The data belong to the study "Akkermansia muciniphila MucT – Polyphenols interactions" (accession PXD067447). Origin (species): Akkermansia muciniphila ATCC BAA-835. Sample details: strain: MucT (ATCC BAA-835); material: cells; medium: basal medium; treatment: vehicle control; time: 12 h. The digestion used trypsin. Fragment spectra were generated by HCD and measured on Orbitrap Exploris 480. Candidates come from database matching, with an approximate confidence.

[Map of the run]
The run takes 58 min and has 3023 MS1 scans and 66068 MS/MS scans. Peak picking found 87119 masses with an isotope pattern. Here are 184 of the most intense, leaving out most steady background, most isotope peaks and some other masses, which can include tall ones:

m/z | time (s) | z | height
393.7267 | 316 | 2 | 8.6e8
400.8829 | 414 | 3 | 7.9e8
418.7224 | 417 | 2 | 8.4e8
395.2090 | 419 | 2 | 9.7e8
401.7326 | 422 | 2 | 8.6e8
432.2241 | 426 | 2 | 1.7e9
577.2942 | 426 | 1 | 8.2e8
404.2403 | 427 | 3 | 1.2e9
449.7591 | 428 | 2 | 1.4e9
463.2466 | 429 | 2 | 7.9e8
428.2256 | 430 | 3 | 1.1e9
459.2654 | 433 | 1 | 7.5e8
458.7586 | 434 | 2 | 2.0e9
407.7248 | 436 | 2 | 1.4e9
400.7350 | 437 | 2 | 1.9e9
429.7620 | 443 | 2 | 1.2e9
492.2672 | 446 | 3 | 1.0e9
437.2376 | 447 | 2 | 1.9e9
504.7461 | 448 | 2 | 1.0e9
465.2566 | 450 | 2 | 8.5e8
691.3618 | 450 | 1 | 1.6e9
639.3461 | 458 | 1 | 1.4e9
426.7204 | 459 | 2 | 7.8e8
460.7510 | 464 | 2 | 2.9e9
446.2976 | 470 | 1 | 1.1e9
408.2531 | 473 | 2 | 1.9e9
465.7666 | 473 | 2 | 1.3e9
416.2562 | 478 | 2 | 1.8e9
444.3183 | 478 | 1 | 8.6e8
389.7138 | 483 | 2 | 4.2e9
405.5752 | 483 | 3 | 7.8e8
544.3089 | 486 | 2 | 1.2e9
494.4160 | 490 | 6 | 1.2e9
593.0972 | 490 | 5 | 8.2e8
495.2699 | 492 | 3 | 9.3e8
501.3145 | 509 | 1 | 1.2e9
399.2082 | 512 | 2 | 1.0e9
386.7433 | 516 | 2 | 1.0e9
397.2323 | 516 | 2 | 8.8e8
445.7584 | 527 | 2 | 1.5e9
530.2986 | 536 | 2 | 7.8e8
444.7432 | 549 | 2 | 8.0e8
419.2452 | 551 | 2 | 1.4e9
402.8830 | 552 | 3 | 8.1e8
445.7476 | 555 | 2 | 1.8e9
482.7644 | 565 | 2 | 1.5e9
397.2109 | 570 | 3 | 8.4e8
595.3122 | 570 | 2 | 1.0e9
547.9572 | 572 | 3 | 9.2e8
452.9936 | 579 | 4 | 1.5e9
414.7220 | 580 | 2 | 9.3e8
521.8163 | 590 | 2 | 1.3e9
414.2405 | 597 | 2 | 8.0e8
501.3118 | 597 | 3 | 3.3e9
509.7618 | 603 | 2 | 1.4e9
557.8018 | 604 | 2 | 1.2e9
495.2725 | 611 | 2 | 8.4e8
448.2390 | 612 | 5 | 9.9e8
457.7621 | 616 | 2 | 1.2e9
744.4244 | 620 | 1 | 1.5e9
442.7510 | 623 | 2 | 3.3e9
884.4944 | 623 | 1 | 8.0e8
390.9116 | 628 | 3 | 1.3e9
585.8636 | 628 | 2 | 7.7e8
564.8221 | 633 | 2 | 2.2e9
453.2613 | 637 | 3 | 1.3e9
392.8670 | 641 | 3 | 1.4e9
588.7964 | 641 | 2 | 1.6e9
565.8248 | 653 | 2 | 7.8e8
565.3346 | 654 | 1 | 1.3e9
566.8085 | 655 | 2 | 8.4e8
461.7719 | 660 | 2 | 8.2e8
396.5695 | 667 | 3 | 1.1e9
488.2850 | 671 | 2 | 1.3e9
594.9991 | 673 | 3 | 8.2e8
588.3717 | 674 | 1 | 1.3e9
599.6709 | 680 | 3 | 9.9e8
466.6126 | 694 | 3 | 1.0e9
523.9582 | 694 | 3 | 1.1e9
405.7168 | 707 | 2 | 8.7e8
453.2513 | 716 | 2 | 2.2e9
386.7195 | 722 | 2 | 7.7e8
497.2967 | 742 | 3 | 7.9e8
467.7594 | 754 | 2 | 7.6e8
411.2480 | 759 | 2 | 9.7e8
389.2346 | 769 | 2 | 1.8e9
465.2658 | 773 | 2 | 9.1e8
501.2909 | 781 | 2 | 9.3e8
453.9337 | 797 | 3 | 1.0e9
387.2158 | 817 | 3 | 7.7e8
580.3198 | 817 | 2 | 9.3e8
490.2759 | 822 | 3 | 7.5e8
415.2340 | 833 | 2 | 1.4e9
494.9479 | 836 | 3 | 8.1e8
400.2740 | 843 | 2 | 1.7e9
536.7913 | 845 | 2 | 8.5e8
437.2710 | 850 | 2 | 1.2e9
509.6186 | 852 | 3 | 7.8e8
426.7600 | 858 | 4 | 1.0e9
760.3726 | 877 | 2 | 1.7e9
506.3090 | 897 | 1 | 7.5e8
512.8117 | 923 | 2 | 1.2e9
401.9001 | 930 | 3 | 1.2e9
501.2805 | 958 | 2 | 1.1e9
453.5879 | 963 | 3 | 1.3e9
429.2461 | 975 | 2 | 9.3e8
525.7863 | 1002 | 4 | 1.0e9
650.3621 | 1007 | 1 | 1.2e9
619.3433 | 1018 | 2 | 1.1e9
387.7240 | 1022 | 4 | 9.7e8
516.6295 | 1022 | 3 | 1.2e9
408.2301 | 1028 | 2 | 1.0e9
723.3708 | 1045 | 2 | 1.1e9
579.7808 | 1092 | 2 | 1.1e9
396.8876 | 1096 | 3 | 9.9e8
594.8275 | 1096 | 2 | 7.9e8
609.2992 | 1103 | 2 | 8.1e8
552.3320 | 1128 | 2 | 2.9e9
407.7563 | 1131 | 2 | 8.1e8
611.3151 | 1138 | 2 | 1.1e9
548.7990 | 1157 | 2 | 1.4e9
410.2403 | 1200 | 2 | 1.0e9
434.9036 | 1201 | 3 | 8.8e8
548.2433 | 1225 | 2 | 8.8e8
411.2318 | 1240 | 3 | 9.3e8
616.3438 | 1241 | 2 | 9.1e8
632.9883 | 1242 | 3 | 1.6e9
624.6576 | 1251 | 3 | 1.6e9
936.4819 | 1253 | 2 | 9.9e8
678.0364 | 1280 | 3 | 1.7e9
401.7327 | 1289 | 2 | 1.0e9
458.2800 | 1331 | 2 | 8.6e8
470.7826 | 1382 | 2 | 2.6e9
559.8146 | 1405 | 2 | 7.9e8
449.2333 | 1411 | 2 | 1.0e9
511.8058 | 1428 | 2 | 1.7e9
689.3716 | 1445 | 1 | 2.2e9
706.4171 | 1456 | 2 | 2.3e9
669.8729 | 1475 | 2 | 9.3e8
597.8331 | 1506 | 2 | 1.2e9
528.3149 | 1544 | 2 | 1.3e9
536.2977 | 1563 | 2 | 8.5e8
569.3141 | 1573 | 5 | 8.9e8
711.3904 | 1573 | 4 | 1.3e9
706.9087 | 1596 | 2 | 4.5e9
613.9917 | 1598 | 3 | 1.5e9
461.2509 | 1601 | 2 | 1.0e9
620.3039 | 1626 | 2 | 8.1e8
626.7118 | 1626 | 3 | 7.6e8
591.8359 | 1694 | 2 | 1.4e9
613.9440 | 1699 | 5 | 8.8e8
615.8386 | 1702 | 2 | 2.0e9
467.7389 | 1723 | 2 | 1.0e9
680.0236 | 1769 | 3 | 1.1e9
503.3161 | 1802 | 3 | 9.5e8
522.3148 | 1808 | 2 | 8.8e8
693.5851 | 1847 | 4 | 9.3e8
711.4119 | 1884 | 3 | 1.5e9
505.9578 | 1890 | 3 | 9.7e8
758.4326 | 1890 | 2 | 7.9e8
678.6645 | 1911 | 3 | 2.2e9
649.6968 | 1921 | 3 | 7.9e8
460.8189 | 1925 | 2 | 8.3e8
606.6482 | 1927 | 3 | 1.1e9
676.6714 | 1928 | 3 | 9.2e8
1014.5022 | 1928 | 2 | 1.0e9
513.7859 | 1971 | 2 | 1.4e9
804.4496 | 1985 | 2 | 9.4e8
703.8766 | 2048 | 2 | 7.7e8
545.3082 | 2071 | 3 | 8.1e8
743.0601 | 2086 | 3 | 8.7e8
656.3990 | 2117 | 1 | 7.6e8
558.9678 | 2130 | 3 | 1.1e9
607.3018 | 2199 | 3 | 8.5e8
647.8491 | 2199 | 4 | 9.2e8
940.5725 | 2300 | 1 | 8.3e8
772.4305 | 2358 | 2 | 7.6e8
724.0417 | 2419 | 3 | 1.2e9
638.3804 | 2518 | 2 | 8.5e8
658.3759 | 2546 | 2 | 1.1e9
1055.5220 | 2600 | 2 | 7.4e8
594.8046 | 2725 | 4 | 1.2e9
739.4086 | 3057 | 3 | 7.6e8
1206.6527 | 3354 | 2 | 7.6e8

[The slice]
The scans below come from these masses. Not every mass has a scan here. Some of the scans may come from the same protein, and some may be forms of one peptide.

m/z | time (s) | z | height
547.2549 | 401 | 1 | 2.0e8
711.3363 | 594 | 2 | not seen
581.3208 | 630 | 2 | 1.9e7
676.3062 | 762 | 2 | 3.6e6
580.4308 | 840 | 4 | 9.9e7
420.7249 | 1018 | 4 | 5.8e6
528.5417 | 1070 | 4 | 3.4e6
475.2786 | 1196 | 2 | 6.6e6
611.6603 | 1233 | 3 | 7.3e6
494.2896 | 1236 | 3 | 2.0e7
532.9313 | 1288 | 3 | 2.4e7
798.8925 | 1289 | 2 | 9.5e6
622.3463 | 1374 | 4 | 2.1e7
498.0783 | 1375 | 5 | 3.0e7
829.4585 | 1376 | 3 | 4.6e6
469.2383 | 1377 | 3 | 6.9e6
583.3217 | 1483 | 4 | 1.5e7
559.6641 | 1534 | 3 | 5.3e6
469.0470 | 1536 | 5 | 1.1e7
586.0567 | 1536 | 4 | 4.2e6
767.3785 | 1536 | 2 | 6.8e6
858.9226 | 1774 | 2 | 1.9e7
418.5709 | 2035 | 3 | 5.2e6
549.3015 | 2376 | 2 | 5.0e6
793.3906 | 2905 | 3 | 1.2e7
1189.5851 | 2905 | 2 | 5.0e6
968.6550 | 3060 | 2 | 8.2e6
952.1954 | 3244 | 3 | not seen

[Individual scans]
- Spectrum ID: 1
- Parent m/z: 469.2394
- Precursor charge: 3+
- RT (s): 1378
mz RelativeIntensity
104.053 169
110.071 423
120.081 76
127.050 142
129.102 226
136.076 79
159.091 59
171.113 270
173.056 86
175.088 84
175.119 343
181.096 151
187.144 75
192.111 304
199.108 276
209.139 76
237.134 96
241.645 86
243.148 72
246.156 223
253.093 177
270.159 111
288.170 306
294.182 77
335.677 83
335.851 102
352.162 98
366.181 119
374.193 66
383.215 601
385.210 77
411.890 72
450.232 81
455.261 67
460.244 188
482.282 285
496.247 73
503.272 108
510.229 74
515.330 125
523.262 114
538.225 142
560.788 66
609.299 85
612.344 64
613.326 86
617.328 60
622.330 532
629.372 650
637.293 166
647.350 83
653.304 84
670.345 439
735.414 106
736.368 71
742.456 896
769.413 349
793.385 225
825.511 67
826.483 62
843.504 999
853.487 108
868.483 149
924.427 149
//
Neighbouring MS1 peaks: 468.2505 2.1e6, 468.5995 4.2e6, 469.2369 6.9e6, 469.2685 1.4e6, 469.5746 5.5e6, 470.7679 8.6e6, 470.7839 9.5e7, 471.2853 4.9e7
First choice: GDLDHVVGMVHAR - 99%
Labelled peaks:
m/z 383.215: y3
m/z 670.345: y6
m/z 110.071: immonium H
m/z 769.413: y7
m/z 175.119: y1
m/z 192.111: y3^2+
m/z 482.282: y4
m/z 793.385: b8
m/z 246.156: y2
m/z 104.053: immonium M
m/z 637.293: b6
m/z 868.483: y8
m/z 924.427: b9
m/z 538.225: b5
m/z 503.272: y9^2+
m/z 352.162: internal DHV
m/z 613.326: y5
m/z 173.056: b2
m/z 241.645: y4^2+
m/z 609.299: a6
m/z 335.677: y6^2+
m/z 450.232: y12^3+
m/z 385.210: y7^2+
m/z 510.229: a5
m/z 411.890: y11^3+
m/z 736.368: b7
m/z 560.788: y10^2+
m/z 374.193: y10^3+
m/z 617.328: y11^2+

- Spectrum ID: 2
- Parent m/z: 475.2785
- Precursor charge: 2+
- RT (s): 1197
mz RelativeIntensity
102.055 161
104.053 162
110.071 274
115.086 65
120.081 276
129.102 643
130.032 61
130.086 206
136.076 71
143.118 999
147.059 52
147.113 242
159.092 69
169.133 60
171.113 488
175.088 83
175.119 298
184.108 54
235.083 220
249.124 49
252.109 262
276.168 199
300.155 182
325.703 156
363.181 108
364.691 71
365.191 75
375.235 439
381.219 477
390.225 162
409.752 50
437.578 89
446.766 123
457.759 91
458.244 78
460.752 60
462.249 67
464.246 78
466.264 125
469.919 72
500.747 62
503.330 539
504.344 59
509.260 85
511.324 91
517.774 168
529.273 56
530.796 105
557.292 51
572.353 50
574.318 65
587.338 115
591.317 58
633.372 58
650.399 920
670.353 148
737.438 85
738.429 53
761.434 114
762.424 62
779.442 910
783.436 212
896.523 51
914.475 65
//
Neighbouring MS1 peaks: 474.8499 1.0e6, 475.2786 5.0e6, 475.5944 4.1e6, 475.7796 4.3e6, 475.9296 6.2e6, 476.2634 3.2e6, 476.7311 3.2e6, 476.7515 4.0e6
First choice: GLEFKVTR - 99%
Labelled peaks:
m/z 143.118: a2
m/z 650.399: y5
m/z 779.442: y6
m/z 503.330: y4
m/z 171.113: b2
m/z 381.219: y6-H2O^2+
m/z 375.235: y3
m/z 175.119: y1
m/z 120.081: immonium F
m/z 276.168: y2
m/z 300.155: b3
m/z 390.225: y6^2+
m/z 102.055: immonium E
m/z 325.703: y5^2+
m/z 446.766: y7^2+
m/z 761.434: y6-H2O
m/z 633.372: y5-NH3

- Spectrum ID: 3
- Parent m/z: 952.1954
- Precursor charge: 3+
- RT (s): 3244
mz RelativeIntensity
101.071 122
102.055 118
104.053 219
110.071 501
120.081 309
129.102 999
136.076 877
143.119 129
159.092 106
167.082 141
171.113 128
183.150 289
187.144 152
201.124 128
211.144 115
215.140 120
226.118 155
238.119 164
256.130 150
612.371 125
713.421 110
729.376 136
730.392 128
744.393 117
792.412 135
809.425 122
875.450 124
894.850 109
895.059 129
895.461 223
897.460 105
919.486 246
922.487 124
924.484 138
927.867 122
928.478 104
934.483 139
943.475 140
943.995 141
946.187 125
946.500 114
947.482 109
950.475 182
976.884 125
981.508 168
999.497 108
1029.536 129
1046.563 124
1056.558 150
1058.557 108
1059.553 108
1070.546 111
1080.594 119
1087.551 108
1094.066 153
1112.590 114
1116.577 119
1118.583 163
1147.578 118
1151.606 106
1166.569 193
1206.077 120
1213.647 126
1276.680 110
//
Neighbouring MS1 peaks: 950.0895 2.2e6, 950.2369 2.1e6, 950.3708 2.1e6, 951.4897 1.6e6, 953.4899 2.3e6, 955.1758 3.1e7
First choice: none found

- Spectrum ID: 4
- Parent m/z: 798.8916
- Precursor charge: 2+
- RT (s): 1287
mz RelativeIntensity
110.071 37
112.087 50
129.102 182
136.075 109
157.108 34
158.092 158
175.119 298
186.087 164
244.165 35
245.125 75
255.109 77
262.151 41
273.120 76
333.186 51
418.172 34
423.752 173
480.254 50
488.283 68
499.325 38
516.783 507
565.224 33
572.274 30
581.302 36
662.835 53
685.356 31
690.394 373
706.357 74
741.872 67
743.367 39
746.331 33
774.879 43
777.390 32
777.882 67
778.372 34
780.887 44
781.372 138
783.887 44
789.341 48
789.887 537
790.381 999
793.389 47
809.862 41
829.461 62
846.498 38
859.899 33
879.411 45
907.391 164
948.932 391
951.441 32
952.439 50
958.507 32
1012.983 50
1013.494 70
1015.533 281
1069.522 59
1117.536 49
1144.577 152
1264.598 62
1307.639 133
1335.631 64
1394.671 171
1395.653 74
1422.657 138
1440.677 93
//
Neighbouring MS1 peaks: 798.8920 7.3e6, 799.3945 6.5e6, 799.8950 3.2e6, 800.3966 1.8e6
First choice: NASYEGERPLFASR - 99%
Labelled peaks:
m/z 790.381: p-NH3^2+
m/z 789.887: p-H2O^2+
m/z 516.783: y9^2+
m/z 690.394: y6
m/z 175.119: y1
m/z 1015.533: y9-NH3
m/z 423.752: y7^2+
m/z 1394.671: y12-NH3
m/z 907.391: b8
m/z 186.087: b2
m/z 158.092: a2
m/z 1144.577: y10-NH3
m/z 1422.657: b13
m/z 1307.639: y11-NH3
m/z 136.075: immonium Y
m/z 255.109: b3-H2O
m/z 273.120: b3
m/z 245.125: a3
m/z 706.357: y12^2+
m/z 741.872: y13^2+
m/z 1335.631: b12
m/z 829.461: y7-NH3
m/z 1264.598: b11
m/z 662.835: y11^2+
m/z 333.186: y3
m/z 480.254: y4
m/z 112.087: immonium R-NH3
m/z 1117.536: b10
m/z 262.151: y2
m/z 846.498: y7
m/z 581.302: y10^2+
m/z 418.172: b4-H2O
m/z 157.108: y1-H2O
m/z 565.224: b5
m/z 958.507: y8-NH3

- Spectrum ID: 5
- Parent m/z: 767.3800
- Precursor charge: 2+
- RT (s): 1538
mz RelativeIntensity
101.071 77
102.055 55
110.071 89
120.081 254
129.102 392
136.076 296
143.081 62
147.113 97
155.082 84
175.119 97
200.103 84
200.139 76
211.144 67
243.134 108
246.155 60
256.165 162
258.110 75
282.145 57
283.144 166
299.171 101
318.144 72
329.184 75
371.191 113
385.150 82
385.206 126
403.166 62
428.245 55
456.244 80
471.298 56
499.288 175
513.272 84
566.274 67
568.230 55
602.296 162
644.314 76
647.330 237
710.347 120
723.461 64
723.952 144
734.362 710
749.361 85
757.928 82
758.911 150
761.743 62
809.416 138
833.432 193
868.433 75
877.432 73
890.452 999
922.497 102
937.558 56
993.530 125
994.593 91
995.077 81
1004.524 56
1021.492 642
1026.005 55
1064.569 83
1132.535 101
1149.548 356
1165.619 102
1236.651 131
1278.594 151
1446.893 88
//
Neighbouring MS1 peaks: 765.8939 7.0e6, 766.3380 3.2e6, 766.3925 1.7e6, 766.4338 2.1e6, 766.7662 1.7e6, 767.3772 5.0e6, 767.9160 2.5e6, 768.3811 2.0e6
First choice: AALEQMGVSGNMVAR - 99%
Labelled peaks:
m/z 890.452: y9
m/z 734.362: y7
m/z 1021.492: y10
m/z 1149.548: y11
m/z 647.330: y6
m/z 833.432: y8
m/z 256.165: b3
m/z 1278.594: y12
m/z 385.206: b4
m/z 371.191: internal LEQ
m/z 243.134: internal LE
m/z 1132.535: y11-NH3
m/z 175.119: y1
m/z 513.272: b5
m/z 101.071: immonium Q
m/z 644.314: b6
m/z 258.110: internal EQ
m/z 566.274: y11-H2O^2+
m/z 143.081: b2
m/z 246.155: y2
m/z 102.055: immonium E

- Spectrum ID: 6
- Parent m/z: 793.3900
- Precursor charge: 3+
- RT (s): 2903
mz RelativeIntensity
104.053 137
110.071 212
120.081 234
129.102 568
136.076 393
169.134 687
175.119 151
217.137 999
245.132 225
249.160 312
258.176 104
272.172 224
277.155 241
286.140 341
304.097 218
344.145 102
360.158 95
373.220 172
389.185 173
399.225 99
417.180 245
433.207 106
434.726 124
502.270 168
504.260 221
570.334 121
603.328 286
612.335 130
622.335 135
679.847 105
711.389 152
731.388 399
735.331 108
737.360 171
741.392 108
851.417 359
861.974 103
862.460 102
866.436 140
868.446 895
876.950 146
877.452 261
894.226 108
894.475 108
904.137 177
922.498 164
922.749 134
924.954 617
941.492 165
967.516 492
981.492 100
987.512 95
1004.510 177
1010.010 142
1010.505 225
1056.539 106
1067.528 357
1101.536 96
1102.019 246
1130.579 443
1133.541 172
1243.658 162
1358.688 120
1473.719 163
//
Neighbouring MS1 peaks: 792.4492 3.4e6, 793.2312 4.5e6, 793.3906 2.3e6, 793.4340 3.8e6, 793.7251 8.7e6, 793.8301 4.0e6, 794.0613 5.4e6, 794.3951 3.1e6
First choice: IMDGLFDLDDLYVHQVMTPR - 99%
Labelled peaks:
m/z 217.137: a2
m/z 868.446: y7
m/z 924.954: y15^2+
m/z 967.516: y8
m/z 1130.579: y9
m/z 731.388: y6
m/z 136.076: immonium Y
m/z 851.417: y14^2+
m/z 1067.528: y18^2+
m/z 286.140: internal DGL
m/z 249.160: internal LY-CO
m/z 603.328: y5
m/z 417.180: b4
m/z 277.155: internal LY
m/z 120.081: immonium F
m/z 1010.505: y17^2+ 13C
m/z 245.132: b2
m/z 272.172: y2
m/z 504.260: y4
m/z 304.097: internal MDG
m/z 110.071: immonium H
m/z 389.185: a4
m/z 373.220: y3
m/z 737.360: y12^2+
m/z 1473.719: y12
m/z 1243.658: y10
m/z 175.119: y1
m/z 1010.010: y17^2+
m/z 104.053: immonium M
m/z 622.335: y10^2+
m/z 434.726: y7^2+
m/z 1358.688: y11
m/z 433.207: internal DGLF
m/z 679.847: y11^2+
m/z 344.145: internal DLD
m/z 981.492: y16^2+
m/z 360.158: b3

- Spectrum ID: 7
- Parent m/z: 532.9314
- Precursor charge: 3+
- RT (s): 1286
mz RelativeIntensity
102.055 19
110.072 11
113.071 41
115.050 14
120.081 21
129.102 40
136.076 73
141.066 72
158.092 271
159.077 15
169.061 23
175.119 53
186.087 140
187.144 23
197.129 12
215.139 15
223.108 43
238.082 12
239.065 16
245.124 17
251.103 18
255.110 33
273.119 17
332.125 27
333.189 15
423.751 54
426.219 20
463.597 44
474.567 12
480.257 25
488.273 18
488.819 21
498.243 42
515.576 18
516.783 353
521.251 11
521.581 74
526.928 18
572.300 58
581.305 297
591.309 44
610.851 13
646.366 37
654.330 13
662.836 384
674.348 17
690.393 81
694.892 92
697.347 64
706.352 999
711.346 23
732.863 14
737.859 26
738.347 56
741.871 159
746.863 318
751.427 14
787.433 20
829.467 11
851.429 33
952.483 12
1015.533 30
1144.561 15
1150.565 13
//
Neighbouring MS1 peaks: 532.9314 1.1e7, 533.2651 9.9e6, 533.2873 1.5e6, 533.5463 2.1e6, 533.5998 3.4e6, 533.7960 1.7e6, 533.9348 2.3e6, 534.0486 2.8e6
Same neutral mass as scan 4, at another charge and at about the same time. The peaks in common include scan 4's y4, y6, y7^2+, y9^2+, y10^2+, y11^2+, y12^2+ and y13^2+.
First choice: NASYEGERPLFASR - 99%
Labelled peaks:
m/z 706.352: y12^2+
m/z 662.836: y11^2+
m/z 516.783: y9^2+
m/z 581.305: y10^2+
m/z 158.092: a2
m/z 741.871: y13^2+
m/z 186.087: b2
m/z 690.393: y6
m/z 136.076: immonium Y
m/z 141.066: internal AS-H2O
m/z 697.347: y12-H2O^2+
m/z 572.300: y10-H2O^2+
m/z 423.751: y7^2+
m/z 175.119: y1
m/z 223.108: internal SY-CO
m/z 255.110: b3-H2O
m/z 1015.533: y9-NH3
m/z 480.257: y4
m/z 169.061: b2-NH3
m/z 120.081: immonium F
m/z 102.055: immonium E
m/z 488.273: y8^2+
m/z 251.103: internal SY
m/z 526.928: p-H2O^3+
m/z 273.119: b3
m/z 245.124: a3
m/z 333.189: y3
m/z 159.077: internal AS
m/z 732.863: y13-H2O^2+
m/z 829.467: y7-NH3

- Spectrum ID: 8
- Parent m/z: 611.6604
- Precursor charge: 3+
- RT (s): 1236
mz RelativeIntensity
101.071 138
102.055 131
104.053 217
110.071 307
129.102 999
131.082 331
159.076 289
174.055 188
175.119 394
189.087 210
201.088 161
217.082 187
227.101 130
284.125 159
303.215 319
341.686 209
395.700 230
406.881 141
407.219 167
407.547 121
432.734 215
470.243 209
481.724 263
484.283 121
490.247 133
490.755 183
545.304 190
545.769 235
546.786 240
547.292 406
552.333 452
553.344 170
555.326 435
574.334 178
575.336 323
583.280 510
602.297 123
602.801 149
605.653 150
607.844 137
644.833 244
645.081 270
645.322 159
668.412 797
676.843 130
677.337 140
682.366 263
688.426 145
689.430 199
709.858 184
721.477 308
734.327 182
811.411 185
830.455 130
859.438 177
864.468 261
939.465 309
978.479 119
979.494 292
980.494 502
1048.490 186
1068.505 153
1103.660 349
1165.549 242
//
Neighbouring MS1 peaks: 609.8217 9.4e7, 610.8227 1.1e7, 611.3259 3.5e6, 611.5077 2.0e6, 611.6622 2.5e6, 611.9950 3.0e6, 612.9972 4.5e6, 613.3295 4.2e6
First choice: VRIDAIPEGAEHEQIR - 99%
Labelled peaks:
m/z 668.412: b6
m/z 583.280: y10^2+
m/z 555.326: b5
m/z 175.119: y1
m/z 939.465: y8
m/z 110.071: immonium H
m/z 682.366: y5
m/z 644.833: b12^2+
m/z 1165.549: y10
m/z 470.243: y8^2+
m/z 341.686: y5^2+
m/z 545.304: y4
m/z 811.411: y6
m/z 284.125: internal PEG
m/z 1068.505: y9
m/z 605.653: p-H2O^3+
m/z 101.071: immonium Q
m/z 102.055: immonium E
m/z 484.283: b4

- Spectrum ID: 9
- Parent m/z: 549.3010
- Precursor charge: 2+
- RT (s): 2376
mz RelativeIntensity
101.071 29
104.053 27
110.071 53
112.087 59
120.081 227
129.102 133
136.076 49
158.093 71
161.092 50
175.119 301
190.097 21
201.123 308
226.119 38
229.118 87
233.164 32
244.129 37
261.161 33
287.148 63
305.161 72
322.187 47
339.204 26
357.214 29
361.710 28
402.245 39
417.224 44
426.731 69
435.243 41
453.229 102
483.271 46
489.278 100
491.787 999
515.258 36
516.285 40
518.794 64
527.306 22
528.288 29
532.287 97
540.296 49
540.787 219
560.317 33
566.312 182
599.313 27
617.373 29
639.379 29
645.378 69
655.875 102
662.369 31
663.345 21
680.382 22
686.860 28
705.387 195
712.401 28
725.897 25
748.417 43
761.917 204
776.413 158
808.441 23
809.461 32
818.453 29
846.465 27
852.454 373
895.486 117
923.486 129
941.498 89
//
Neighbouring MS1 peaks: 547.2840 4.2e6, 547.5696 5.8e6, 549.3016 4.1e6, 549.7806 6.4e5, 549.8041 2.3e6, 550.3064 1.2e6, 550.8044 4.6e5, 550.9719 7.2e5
First choice: DLFRIMFR - 99%
Labelled peaks:
m/z 491.787: y7^2+
m/z 852.454: y6-NH3
m/z 201.123: a2
m/z 175.119: y1
m/z 120.081: immonium F
m/z 540.787: p-NH3^2+
m/z 705.387: y5-NH3
m/z 566.312: y4
m/z 776.413: b6
m/z 923.486: b7
m/z 895.486: a7
m/z 453.229: y3
m/z 532.287: b4
m/z 229.118: b2
m/z 305.161: y2-NH3
m/z 158.093: y1-NH3
m/z 426.731: y6-NH3^2+
m/z 645.378: b5
m/z 112.087: immonium R-NH3
m/z 540.296: p-H2O^2+
m/z 322.187: y2
m/z 483.271: y7-NH3^2+
m/z 748.417: a6
m/z 435.243: y6^2+
m/z 515.258: b4-NH3
m/z 261.161: internal LF
m/z 233.164: internal LF-CO
m/z 617.373: a5
m/z 361.710: y5^2+
m/z 104.053: immonium M

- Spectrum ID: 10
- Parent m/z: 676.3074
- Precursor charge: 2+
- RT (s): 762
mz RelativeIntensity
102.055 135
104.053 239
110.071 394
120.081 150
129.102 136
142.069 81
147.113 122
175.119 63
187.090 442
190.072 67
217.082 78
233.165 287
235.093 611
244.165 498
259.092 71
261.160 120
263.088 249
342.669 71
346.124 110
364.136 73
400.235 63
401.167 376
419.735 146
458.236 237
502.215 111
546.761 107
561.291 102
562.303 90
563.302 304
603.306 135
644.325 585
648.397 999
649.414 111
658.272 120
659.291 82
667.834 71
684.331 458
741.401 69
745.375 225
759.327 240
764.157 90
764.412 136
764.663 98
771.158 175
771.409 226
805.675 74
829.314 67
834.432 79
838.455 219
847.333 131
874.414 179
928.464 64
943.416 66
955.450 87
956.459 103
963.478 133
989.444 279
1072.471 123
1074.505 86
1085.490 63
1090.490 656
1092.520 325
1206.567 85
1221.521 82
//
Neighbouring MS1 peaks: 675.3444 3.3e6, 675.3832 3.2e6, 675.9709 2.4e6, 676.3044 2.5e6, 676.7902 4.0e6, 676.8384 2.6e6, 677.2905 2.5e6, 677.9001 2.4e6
First choice: unassigned

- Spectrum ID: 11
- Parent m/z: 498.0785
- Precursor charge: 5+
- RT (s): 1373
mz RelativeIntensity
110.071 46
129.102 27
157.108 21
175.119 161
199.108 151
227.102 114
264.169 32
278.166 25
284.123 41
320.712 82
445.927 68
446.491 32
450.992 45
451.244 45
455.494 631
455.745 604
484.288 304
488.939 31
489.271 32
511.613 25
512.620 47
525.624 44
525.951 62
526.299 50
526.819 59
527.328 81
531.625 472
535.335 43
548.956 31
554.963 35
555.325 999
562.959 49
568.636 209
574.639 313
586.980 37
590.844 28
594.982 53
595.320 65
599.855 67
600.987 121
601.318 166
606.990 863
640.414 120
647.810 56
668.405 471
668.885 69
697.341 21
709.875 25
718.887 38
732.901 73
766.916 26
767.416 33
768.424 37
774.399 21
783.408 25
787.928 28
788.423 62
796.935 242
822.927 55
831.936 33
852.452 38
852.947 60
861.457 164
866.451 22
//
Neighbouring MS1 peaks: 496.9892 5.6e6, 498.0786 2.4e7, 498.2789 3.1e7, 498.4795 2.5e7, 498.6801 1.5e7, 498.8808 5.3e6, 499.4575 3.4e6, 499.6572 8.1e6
Compared with scan 8, the neutral mass is about 653.40 Da heavier. Shared peaks include that scan's b4, b5, b6 and y1. Moved by the same mass, divided by the ion's charge: that scan's y8^2+ to 796.935 (y13^2+ here).
First choice: VRIDAIPEGAEHEQIREIVRR - 99%
Labelled peaks:
m/z 555.325: b5
m/z 606.990: y15^3+
m/z 531.625: y13^3+
m/z 668.405: b6
m/z 574.639: y14^3+
m/z 484.288: b4
m/z 796.935: y13^2+
m/z 861.457: y14^2+
m/z 175.119: y1
m/z 199.108: internal PE-CO
m/z 640.414: a6
m/z 227.102: internal PE
m/z 527.328: a5
m/z 732.901: y11^2+
m/z 445.927: y10^3+
m/z 599.855: y9^2+
m/z 788.423: y13-NH3^2+
m/z 852.947: y14-NH3^2+
m/z 526.819: y8-NH3^2+
m/z 512.620: y12^3+
m/z 110.071: immonium H
m/z 535.335: y8^2+
m/z 284.123: internal PEG
m/z 852.452: y14-H2O^2+
m/z 768.424: y12^2+
m/z 489.271: y11^3+ 13C
m/z 488.939: y11^3+
m/z 787.928: y13-H2O^2+
m/z 590.844: y9-H2O^2+
m/z 278.166: b5^2+
m/z 157.108: y1-H2O

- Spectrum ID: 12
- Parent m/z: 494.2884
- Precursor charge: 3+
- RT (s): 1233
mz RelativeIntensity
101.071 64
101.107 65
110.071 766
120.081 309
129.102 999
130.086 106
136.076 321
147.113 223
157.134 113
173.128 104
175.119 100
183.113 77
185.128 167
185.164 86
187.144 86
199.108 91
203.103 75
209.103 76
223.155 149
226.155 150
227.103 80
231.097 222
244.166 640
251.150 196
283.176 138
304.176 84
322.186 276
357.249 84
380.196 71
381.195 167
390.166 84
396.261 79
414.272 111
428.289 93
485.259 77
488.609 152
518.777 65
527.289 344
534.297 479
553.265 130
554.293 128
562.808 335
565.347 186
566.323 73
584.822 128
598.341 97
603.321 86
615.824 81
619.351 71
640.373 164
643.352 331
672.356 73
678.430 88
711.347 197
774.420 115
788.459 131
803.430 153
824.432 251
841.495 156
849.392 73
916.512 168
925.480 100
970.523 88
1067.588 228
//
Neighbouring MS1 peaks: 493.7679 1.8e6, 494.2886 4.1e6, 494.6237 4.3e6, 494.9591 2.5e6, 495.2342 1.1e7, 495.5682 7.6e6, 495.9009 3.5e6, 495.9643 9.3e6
First choice: KALTPEYIHAIPK - 99%
Labelled peaks:
m/z 129.102: y1-H2O
m/z 110.071: immonium H
m/z 244.166: y2
m/z 534.297: y9^2+
m/z 527.289: b9^2+
m/z 562.808: b10^2+
m/z 136.076: immonium Y
m/z 322.186: internal IHA
m/z 1067.588: y9
m/z 147.113: y1
m/z 711.347: internal PEYIHA
m/z 251.150: internal IH
m/z 565.347: y5
m/z 916.512: b8
m/z 185.128: internal AL
m/z 841.495: y7
m/z 803.430: b7
m/z 488.609: p-NH3^3+
m/z 226.155: y2-H2O
m/z 223.155: internal IH-CO
m/z 283.176: y5^2+
m/z 584.822: y10^2+
m/z 554.293: b10-NH3^2+
m/z 157.134: internal AL-CO
m/z 414.272: b4
m/z 130.086: y1-NH3
m/z 428.289: y4
m/z 199.108: internal TP
m/z 678.430: y6
m/z 357.249: y3
m/z 390.166: internal PEY
m/z 227.103: internal PE
m/z 396.261: b4-H2O
m/z 183.113: b2-NH3
m/z 209.103: internal HA
m/z 619.351: b11^2+
m/z 518.777: b9-NH3^2+
m/z 101.107: a1

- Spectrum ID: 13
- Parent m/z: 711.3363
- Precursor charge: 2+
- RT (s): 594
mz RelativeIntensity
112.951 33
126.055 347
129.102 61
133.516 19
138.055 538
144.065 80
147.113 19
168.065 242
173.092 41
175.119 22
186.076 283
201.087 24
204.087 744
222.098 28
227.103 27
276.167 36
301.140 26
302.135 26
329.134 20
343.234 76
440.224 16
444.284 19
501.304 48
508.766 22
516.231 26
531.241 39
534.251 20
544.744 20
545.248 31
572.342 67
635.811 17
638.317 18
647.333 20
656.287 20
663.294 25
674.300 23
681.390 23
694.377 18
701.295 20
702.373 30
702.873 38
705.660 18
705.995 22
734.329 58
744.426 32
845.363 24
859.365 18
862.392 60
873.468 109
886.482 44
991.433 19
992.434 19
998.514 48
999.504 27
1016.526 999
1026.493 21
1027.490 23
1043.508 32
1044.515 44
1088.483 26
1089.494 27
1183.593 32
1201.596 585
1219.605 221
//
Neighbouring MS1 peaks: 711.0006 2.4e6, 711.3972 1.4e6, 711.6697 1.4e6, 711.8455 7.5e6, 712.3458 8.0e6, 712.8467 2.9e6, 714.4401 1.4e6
First choice: unidentified
Several fragments fit a peptide of similar m/z: AEIDREKSNPEQAEEETR, charge 3, m/z 711.00; its peaks: y1 175.119, b2 201.087, y2 276.167, y4 534.251, y5 663.294, y6 734.329, y7 862.392, y8 991.433, b9 1043.508, y9 1088.483

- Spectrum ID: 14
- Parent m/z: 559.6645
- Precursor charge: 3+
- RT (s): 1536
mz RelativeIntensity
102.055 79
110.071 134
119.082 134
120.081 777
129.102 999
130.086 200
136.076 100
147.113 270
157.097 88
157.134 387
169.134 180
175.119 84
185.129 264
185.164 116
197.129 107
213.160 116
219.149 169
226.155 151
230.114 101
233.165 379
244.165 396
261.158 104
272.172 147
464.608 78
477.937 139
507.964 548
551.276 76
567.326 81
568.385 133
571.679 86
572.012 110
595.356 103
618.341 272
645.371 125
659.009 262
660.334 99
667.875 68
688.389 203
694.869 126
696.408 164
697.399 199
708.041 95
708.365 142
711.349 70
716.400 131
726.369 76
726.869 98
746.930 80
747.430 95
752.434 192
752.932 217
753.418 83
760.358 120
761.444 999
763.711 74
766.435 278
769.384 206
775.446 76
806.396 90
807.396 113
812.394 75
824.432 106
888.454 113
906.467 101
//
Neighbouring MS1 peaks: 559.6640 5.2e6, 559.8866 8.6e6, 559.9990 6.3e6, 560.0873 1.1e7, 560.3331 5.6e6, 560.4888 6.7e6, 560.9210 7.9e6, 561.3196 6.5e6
First choice: ALTPEYIHAIPKVPK - 90%
Labelled peaks:
m/z 129.102: y1-H2O
m/z 244.165: y2
m/z 157.134: a2
m/z 147.113: y1
m/z 185.129: b2
m/z 130.086: y1-NH3
m/z 696.408: y12^2+
m/z 226.155: y2-H2O
m/z 110.071: immonium H
m/z 568.385: y5
m/z 136.076: immonium Y
m/z 747.430: y13^2+ 13C
m/z 746.930: y13^2+
m/z 102.055: immonium E
m/z 464.608: y12^3+
m/z 667.875: b12^2+

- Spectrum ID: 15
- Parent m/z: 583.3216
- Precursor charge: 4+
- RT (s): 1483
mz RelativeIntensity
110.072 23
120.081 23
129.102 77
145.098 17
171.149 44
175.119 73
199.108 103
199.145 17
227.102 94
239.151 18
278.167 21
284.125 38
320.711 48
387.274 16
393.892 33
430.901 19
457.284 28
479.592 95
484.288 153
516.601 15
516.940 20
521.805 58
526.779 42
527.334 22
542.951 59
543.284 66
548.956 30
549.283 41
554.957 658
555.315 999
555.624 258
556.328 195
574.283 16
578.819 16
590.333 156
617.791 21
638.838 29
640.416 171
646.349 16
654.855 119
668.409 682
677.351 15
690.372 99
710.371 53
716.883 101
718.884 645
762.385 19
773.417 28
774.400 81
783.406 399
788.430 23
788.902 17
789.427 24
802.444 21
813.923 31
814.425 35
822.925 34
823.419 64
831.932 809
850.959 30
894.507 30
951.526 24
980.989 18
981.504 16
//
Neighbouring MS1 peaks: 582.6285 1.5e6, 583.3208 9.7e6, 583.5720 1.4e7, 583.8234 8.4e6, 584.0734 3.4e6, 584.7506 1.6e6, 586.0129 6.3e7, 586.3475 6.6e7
Compared with scan 11, the neutral mass is about 156.10 Da lighter. Shared peaks include that scan's b4, b5^2+, b6 and y1. Moved by the same mass, divided by the ion's charge: that scan's y8^2+ to 457.284 (y7^2+ here), y9^2+ to 521.805 (y8^2+ here), y10^3+ to 393.892 (y9^3+ here), y11^2+ to 654.855 (y10^2+ here), y12^2+ to 690.372 (y11^2+ here).
First choice: VRIDAIPEGAEHEQIREIVR - 99%
Labelled peaks:
m/z 831.932: y14^2+
m/z 668.409: b6
m/z 554.957: y14^3+
m/z 718.884: y12^2+
m/z 783.406: y13^2+
m/z 640.416: a6
m/z 590.333: y9^2+
m/z 484.288: b4
m/z 654.855: y10^2+
m/z 199.108: internal PE-CO
m/z 690.372: y11^2+
m/z 479.592: y12^3+
m/z 227.102: internal PE
m/z 774.400: y13-H2O^2+
m/z 175.119: y1
m/z 823.419: y14-NH3^2+
m/z 521.805: y8^2+
m/z 710.371: y12-NH3^2+
m/z 284.125: internal PEG
m/z 822.925: y14-H2O^2+
m/z 393.892: y9^3+
m/z 894.507: b8
m/z 457.284: y7^2+
m/z 951.526: b9
m/z 110.072: immonium H
m/z 120.081: b2-NH3^2+
m/z 278.167: b5^2+
m/z 239.151: b2-NH3
m/z 981.504: y17^2+
m/z 387.274: y3
m/z 578.819: p-H2O^4+

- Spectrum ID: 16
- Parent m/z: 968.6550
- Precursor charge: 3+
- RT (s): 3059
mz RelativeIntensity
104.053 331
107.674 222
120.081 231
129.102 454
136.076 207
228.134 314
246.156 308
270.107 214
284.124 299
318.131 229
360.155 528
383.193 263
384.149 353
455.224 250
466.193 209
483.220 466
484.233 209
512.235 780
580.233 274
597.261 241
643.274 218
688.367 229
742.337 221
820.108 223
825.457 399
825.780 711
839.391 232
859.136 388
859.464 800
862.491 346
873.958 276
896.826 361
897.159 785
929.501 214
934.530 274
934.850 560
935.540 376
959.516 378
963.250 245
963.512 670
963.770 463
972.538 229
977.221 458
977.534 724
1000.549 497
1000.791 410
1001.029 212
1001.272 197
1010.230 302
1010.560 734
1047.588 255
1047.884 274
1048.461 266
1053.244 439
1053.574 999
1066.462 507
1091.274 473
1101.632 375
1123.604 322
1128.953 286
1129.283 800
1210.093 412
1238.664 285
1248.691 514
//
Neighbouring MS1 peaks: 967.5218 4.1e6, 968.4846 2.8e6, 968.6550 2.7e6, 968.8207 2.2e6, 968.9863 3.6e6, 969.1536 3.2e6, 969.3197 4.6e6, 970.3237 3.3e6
First choice: unknown

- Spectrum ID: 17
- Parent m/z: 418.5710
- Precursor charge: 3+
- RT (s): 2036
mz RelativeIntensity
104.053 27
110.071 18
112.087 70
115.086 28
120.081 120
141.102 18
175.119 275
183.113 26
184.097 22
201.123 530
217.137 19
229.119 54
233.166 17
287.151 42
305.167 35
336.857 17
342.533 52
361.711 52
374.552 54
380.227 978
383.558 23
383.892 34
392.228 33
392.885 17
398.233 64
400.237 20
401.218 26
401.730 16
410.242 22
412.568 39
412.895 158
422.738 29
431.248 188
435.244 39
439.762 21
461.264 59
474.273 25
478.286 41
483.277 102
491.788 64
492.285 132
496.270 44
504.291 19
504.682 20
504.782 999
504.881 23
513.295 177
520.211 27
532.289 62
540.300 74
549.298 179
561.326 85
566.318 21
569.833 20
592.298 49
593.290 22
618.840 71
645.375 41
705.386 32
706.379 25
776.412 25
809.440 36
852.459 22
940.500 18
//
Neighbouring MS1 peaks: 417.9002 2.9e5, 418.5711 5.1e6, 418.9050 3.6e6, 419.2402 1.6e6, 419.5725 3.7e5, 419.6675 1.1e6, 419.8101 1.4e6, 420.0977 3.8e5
Compared with scan 9, this peptide measures about 156.10 Da heavier. The peaks in common include scan 9's b2, b4, b5, b6 and y1. Shifted by that mass, divided by the ion's charge: that scan's y2 to 478.286 (y3 here), y5^2+ to 439.762 (y6^2+ here), y6^2+ to 513.295 (y7^2+ here), y7^2+ to 569.833 (y8^2+ here).
First choice: DLFRIMFRR - 99%
Labelled peaks:
m/z 504.782: y7-NH3^2+
m/z 380.227: y8^3+
m/z 201.123: a2
m/z 175.119: y1
m/z 431.248: y6-NH3^2+
m/z 513.295: y7^2+
m/z 412.895: p-NH3^3+
m/z 120.081: immonium F
m/z 561.326: y8-NH3^2+
m/z 540.300: b8^2+
m/z 112.087: immonium R-NH3
m/z 532.289: b4
m/z 461.264: y3-NH3
m/z 229.119: b2
m/z 361.711: y5^2+
m/z 342.533: y7^3+
m/z 592.298: y4-NH3
m/z 478.286: y3
m/z 645.375: b5
m/z 412.568: p-H2O^3+
m/z 305.167: y4^2+
m/z 705.386: y5-NH3
m/z 104.053: immonium M
m/z 776.412: b6
m/z 439.762: y6^2+
m/z 569.833: y8^2+
m/z 504.291: a4

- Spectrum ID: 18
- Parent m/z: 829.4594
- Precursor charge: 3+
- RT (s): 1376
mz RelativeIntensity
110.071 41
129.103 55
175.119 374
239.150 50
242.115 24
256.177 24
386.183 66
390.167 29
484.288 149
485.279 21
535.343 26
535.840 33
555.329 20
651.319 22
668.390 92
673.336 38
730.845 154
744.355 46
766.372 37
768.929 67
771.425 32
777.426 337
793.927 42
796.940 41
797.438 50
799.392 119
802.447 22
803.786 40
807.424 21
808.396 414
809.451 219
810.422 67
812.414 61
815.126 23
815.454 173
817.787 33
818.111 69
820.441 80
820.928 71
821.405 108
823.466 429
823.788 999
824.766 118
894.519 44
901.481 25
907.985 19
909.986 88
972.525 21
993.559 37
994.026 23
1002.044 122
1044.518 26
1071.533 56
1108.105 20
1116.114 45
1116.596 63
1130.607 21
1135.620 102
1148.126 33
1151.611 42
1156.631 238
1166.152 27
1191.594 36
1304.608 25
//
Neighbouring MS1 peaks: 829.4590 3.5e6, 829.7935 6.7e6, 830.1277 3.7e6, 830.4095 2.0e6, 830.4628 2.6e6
The same neutral mass as scan 11, at another charge and at about the same time. The peaks in common include that scan's b4, b5, y1, y8^2+ and y13^2+.
First choice: VRIDAIPEGAEHEQIREIVRR - 90%
Labelled peaks:
m/z 823.788: p-NH3^3+
m/z 823.466: p-H2O^3+
m/z 175.119: y1
m/z 1156.631: b20^2+
m/z 484.288: b4
m/z 1002.044: y17^2+
m/z 821.405: b15-NH3^2+
m/z 668.390: y10^2+
m/z 909.986: y15^2+
m/z 820.928: b15-H2O^2+
m/z 797.438: y13^2+ 13C
m/z 239.150: b2-NH3
m/z 1116.114: y19^2+
m/z 894.519: b8
m/z 1151.611: b11
m/z 796.940: y13^2+
m/z 110.071: immonium H
m/z 1148.126: b20-NH3^2+
m/z 535.840: y8^2+ 13C
m/z 535.343: y8^2+
m/z 901.481: y15-NH3^2+
m/z 256.177: b2
m/z 972.525: b17^2+
m/z 555.329: b5
m/z 907.985: b16^2+

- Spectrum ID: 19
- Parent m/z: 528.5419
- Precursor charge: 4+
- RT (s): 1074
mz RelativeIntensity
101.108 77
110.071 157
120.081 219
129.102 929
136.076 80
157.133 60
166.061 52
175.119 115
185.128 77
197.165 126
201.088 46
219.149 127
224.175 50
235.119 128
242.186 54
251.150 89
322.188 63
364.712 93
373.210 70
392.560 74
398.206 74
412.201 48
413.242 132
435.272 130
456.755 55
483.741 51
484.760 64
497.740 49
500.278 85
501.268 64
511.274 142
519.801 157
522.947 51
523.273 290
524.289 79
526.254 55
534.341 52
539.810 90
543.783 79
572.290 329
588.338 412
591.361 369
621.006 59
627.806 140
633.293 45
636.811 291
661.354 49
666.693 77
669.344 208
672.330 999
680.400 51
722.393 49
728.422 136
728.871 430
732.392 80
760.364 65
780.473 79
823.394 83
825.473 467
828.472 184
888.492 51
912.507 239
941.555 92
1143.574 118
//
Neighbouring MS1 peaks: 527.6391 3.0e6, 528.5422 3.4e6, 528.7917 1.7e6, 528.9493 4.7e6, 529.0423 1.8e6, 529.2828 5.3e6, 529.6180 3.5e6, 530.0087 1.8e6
First choice: LHKDEEALPHISYKFRK - 99%
Labelled peaks:
m/z 129.102: y1-H2O
m/z 588.338: y9^2+
m/z 120.081: immonium F
m/z 828.472: y6
m/z 110.071: immonium H
m/z 941.555: y7
m/z 539.810: y8^2+
m/z 251.150: b2
m/z 823.394: b7
m/z 136.076: immonium Y
m/z 524.289: p-NH3^4+
m/z 666.693: y16^3+
m/z 101.108: immonium K
m/z 392.560: y9^3+
m/z 621.006: y15^3+
m/z 680.400: y11^2+
m/z 412.201: b7^2+

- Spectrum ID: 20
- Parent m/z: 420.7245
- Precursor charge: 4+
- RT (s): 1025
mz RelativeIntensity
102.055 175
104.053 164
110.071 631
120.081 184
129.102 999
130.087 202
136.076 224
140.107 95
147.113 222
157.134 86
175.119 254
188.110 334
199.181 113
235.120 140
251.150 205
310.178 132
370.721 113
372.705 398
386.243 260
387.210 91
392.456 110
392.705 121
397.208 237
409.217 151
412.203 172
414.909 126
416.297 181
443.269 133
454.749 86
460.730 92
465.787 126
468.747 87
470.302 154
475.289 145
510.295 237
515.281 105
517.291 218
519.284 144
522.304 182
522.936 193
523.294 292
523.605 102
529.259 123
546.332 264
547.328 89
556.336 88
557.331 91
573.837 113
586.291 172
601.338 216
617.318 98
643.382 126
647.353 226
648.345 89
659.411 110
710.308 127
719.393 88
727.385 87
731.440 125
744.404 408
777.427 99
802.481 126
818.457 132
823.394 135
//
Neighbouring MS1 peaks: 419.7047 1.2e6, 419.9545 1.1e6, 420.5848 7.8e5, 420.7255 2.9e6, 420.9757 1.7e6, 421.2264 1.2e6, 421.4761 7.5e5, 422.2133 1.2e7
Relative to scan 19, this peptide measures about 431.27 Da lighter. Shared peaks include that scan's b2, b7 and b7^2+. Moved by the same mass, divided by the ion's charge: scan 19's y6 to 397.208 (y3 here), y7 to 510.295 (y4 here), y9^2+ to 372.705 (y6^2+ here), y16^3+ to 522.936 (y13^3+ here).
First choice: LHKDEEALPHISYK - 99%
Labelled peaks:
m/z 129.102: y1-H2O
m/z 110.071: immonium H
m/z 744.404: y6
m/z 372.705: y6^2+
m/z 510.295: y4
m/z 397.208: y3
m/z 647.353: y5
m/z 136.076: immonium Y
m/z 147.113: y1
m/z 251.150: b2
m/z 130.087: y1-NH3
m/z 522.936: y13^3+
m/z 102.055: immonium E
m/z 412.203: b7^2+
m/z 823.394: b7
m/z 310.178: y2
m/z 392.705: y13^4+ 13C
m/z 392.456: y13^4+
m/z 468.747: b8^2+
m/z 727.385: y6-NH3

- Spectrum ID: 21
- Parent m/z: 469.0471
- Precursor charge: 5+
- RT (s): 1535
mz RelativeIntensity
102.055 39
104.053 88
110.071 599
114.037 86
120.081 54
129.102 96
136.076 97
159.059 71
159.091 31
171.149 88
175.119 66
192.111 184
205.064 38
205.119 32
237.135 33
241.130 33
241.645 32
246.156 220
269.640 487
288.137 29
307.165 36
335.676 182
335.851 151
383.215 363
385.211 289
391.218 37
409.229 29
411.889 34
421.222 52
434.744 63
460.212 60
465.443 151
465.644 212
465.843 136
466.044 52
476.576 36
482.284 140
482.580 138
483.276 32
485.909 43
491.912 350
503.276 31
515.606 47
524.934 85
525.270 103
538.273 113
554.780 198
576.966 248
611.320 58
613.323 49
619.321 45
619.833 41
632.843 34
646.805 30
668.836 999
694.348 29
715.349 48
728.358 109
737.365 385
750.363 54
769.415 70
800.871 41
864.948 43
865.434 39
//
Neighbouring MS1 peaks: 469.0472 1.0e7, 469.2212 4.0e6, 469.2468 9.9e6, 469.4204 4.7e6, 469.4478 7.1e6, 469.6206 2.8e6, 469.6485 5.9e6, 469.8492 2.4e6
Compared with scan 1, this peptide measures about 935.50 Da heavier. Recurring here: that scan's y4, y4^2+, y5, y6^2+, y7, y7^2+, y9^2+ and y11^3+.
First choice: TRYPVYRGDLDHVVGMVHAR - 99%
Labelled peaks:
m/z 668.836: b11^2+
m/z 110.071: immonium H
m/z 737.365: b12^2+
m/z 383.215: y3
m/z 491.912: b12^3+
m/z 385.211: y7^2+
m/z 576.966: b15^3+
m/z 246.156: y2
m/z 465.644: p-NH3^5+
m/z 554.780: b9^2+
m/z 192.111: y3^2+
m/z 335.676: y6^2+
m/z 335.851: y9^3+
m/z 465.443: p-H2O^5+
m/z 482.284: y4
m/z 465.843: p-NH3^5+ 13C
m/z 728.358: b12-H2O^2+
m/z 525.270: b13^3+ 13C
m/z 136.076: immonium Y
m/z 104.053: immonium M
m/z 524.934: b13^3+
m/z 769.415: y7
m/z 175.119: y1
m/z 434.744: y8^2+
m/z 611.320: b10^2+
m/z 466.044: p-NH3^5+ 13C2
m/z 421.222: b3
m/z 613.323: y5
m/z 864.948: b15^2+
m/z 307.165: y5^2+
m/z 411.889: y11^3+
m/z 237.135: internal HV
m/z 241.130: b2-NH3
m/z 241.645: y4^2+
m/z 503.276: y9^2+
m/z 694.348: y13-H2O^2+
m/z 288.137: internal VGM

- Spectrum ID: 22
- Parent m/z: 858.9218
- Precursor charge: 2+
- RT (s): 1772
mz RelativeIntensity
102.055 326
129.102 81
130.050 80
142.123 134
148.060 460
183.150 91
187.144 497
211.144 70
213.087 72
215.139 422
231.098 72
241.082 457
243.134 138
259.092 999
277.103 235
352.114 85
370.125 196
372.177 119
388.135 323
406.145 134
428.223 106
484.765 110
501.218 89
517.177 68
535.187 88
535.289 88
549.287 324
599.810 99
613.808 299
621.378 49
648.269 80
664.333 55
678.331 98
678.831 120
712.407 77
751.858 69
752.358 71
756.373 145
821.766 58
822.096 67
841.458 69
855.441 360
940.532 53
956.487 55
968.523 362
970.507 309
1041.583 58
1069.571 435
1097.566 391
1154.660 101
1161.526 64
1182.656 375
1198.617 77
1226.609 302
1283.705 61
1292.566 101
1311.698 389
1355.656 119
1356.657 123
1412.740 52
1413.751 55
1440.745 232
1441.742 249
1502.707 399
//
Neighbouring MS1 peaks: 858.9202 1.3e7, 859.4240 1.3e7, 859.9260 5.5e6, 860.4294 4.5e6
First choice: ITPLMREEVLEEEE - 99%
Labelled peaks:
m/z 259.092: y2-H2O
m/z 187.144: a2
m/z 148.060: y1
m/z 1069.571: b9
m/z 215.139: b2
m/z 1502.707: y12
m/z 1311.698: b11
m/z 1182.656: b10
m/z 102.055: immonium E
m/z 388.135: y3-H2O
m/z 970.507: b8
m/z 1441.742: b12 13C
m/z 277.103: y2
m/z 1440.745: b12
m/z 756.373: internal PLMREE
m/z 243.134: internal LE
m/z 406.145: y3
m/z 372.177: internal LEE
m/z 1154.660: a10
m/z 1292.566: y10
m/z 183.150: internal PL-CO
m/z 501.218: internal LEEE
m/z 535.187: y4
m/z 535.289: b9^2+
m/z 648.269: y5
m/z 130.050: y1-H2O
m/z 752.358: y12^2+ 13C
m/z 211.144: internal PL
m/z 841.458: b7
m/z 751.858: y12^2+
m/z 517.177: y4-H2O
m/z 1161.526: y9
m/z 1283.705: a11
m/z 1413.751: a12 13C
m/z 1412.740: a12

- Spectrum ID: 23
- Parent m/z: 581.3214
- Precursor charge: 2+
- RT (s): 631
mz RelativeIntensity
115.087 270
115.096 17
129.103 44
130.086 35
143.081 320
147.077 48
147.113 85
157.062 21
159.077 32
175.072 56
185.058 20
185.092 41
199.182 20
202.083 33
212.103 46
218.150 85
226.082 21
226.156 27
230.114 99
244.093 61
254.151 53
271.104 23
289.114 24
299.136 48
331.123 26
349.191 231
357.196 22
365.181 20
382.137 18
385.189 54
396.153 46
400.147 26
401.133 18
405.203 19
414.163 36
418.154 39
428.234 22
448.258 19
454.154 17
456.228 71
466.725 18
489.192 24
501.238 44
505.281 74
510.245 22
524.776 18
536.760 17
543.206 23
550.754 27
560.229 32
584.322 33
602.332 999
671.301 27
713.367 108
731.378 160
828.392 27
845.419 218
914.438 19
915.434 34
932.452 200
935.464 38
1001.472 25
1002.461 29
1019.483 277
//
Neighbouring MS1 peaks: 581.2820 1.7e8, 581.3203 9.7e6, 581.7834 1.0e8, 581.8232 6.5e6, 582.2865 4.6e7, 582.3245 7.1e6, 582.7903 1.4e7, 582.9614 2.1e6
First choice: unknown
Several fragments fit a peptide of similar m/z: AASSNEPGVMAK, charge 2, m/z 581.28; its peaks: b2 143.081, y1 147.113, y2 218.150, b3 230.114, y3 349.191, y4 448.258, y5 505.281, b6 560.229, y6 602.332, y7 731.378, y8 845.419, y9 932.452, y10 1019.483

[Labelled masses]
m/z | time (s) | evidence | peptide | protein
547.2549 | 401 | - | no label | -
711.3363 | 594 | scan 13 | no label | -
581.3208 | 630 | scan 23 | no label | -
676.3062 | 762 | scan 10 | no label | -
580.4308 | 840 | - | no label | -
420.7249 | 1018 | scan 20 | LHKDEEALPHISYK | Binding-protein-dependent transport systems inner membrane component (B2UN57)
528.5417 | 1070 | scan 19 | LHKDEEALPHISYKFRK | Binding-protein-dependent transport systems inner membrane component (B2UN57)
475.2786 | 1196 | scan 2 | GLEFKVTR | HlyC/CorC family transporter (B2UNA7)
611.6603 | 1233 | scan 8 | VRIDAIPEGAEHEQIR | HlyC/CorC family transporter (B2UNA7)
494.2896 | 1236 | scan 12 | KALTPEYIHAIPK | HlyC/CorC family transporter (B2UNA7)
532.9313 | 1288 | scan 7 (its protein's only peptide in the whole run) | NASYEGERPLFASR | DUF3737 domain-containing protein (B2UN04) (rests on one peptide)
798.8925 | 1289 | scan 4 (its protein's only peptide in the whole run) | NASYEGERPLFASR | DUF3737 domain-containing protein (B2UN04) (rests on one peptide)
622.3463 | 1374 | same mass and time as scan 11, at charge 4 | VRIDAIPEGAEHEQIREIVRR | HlyC/CorC family transporter (B2UNA7)
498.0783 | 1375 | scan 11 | VRIDAIPEGAEHEQIREIVRR | HlyC/CorC family transporter (B2UNA7)
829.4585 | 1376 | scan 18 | VRIDAIPEGAEHEQIREIVRR | HlyC/CorC family transporter (B2UNA7)
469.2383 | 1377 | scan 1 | GDLDHVVGMVHAR | HlyC/CorC family transporter (B2UNA7)
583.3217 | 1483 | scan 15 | VRIDAIPEGAEHEQIREIVR | HlyC/CorC family transporter (B2UNA7)
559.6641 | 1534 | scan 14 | ALTPEYIHAIPKVPK | HlyC/CorC family transporter (B2UNA7)
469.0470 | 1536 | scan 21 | TRYPVYRGDLDHVVGMVHAR | HlyC/CorC family transporter (B2UNA7)
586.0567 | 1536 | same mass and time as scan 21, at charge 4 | TRYPVYRGDLDHVVGMVHAR | HlyC/CorC family transporter (B2UNA7)
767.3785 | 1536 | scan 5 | AALEQMGVSGNMVAR | HlyC/CorC family transporter (B2UNA7)
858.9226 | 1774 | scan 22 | ITPLMREEVLEEEE | HlyC/CorC family transporter (B2UNA7)
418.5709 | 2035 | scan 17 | DLFRIMFRR | HlyC/CorC family transporter (B2UNA7)
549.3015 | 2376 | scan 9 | DLFRIMFR | HlyC/CorC family transporter (B2UNA7)
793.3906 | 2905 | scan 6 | IMDGLFDLDDLYVHQVMTPR | HlyC/CorC family transporter (B2UNA7)
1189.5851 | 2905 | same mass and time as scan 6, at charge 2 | IMDGLFDLDDLYVHQVMTPR | HlyC/CorC family transporter (B2UNA7)
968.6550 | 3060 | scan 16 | no label | -
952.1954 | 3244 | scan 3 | no label | -

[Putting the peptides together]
- Scans 1, 2, 5, 6, 8, 9, 11, 12, 14, 15, 17, 18, 21 and 22: 13 peptides of HlyC/CorC family transporter (Amuc_0380, B2UNA7). These scans cover residues 30-44, 206-246, 250-294, 407-414 and 428-441 of its 441 residues.
- Scans 19 and 20: 2 peptides of Binding-protein-dependent transport systems inner membrane component (Amuc_1854, B2UN57). These scans cover residues 228-244 of its 535 residues.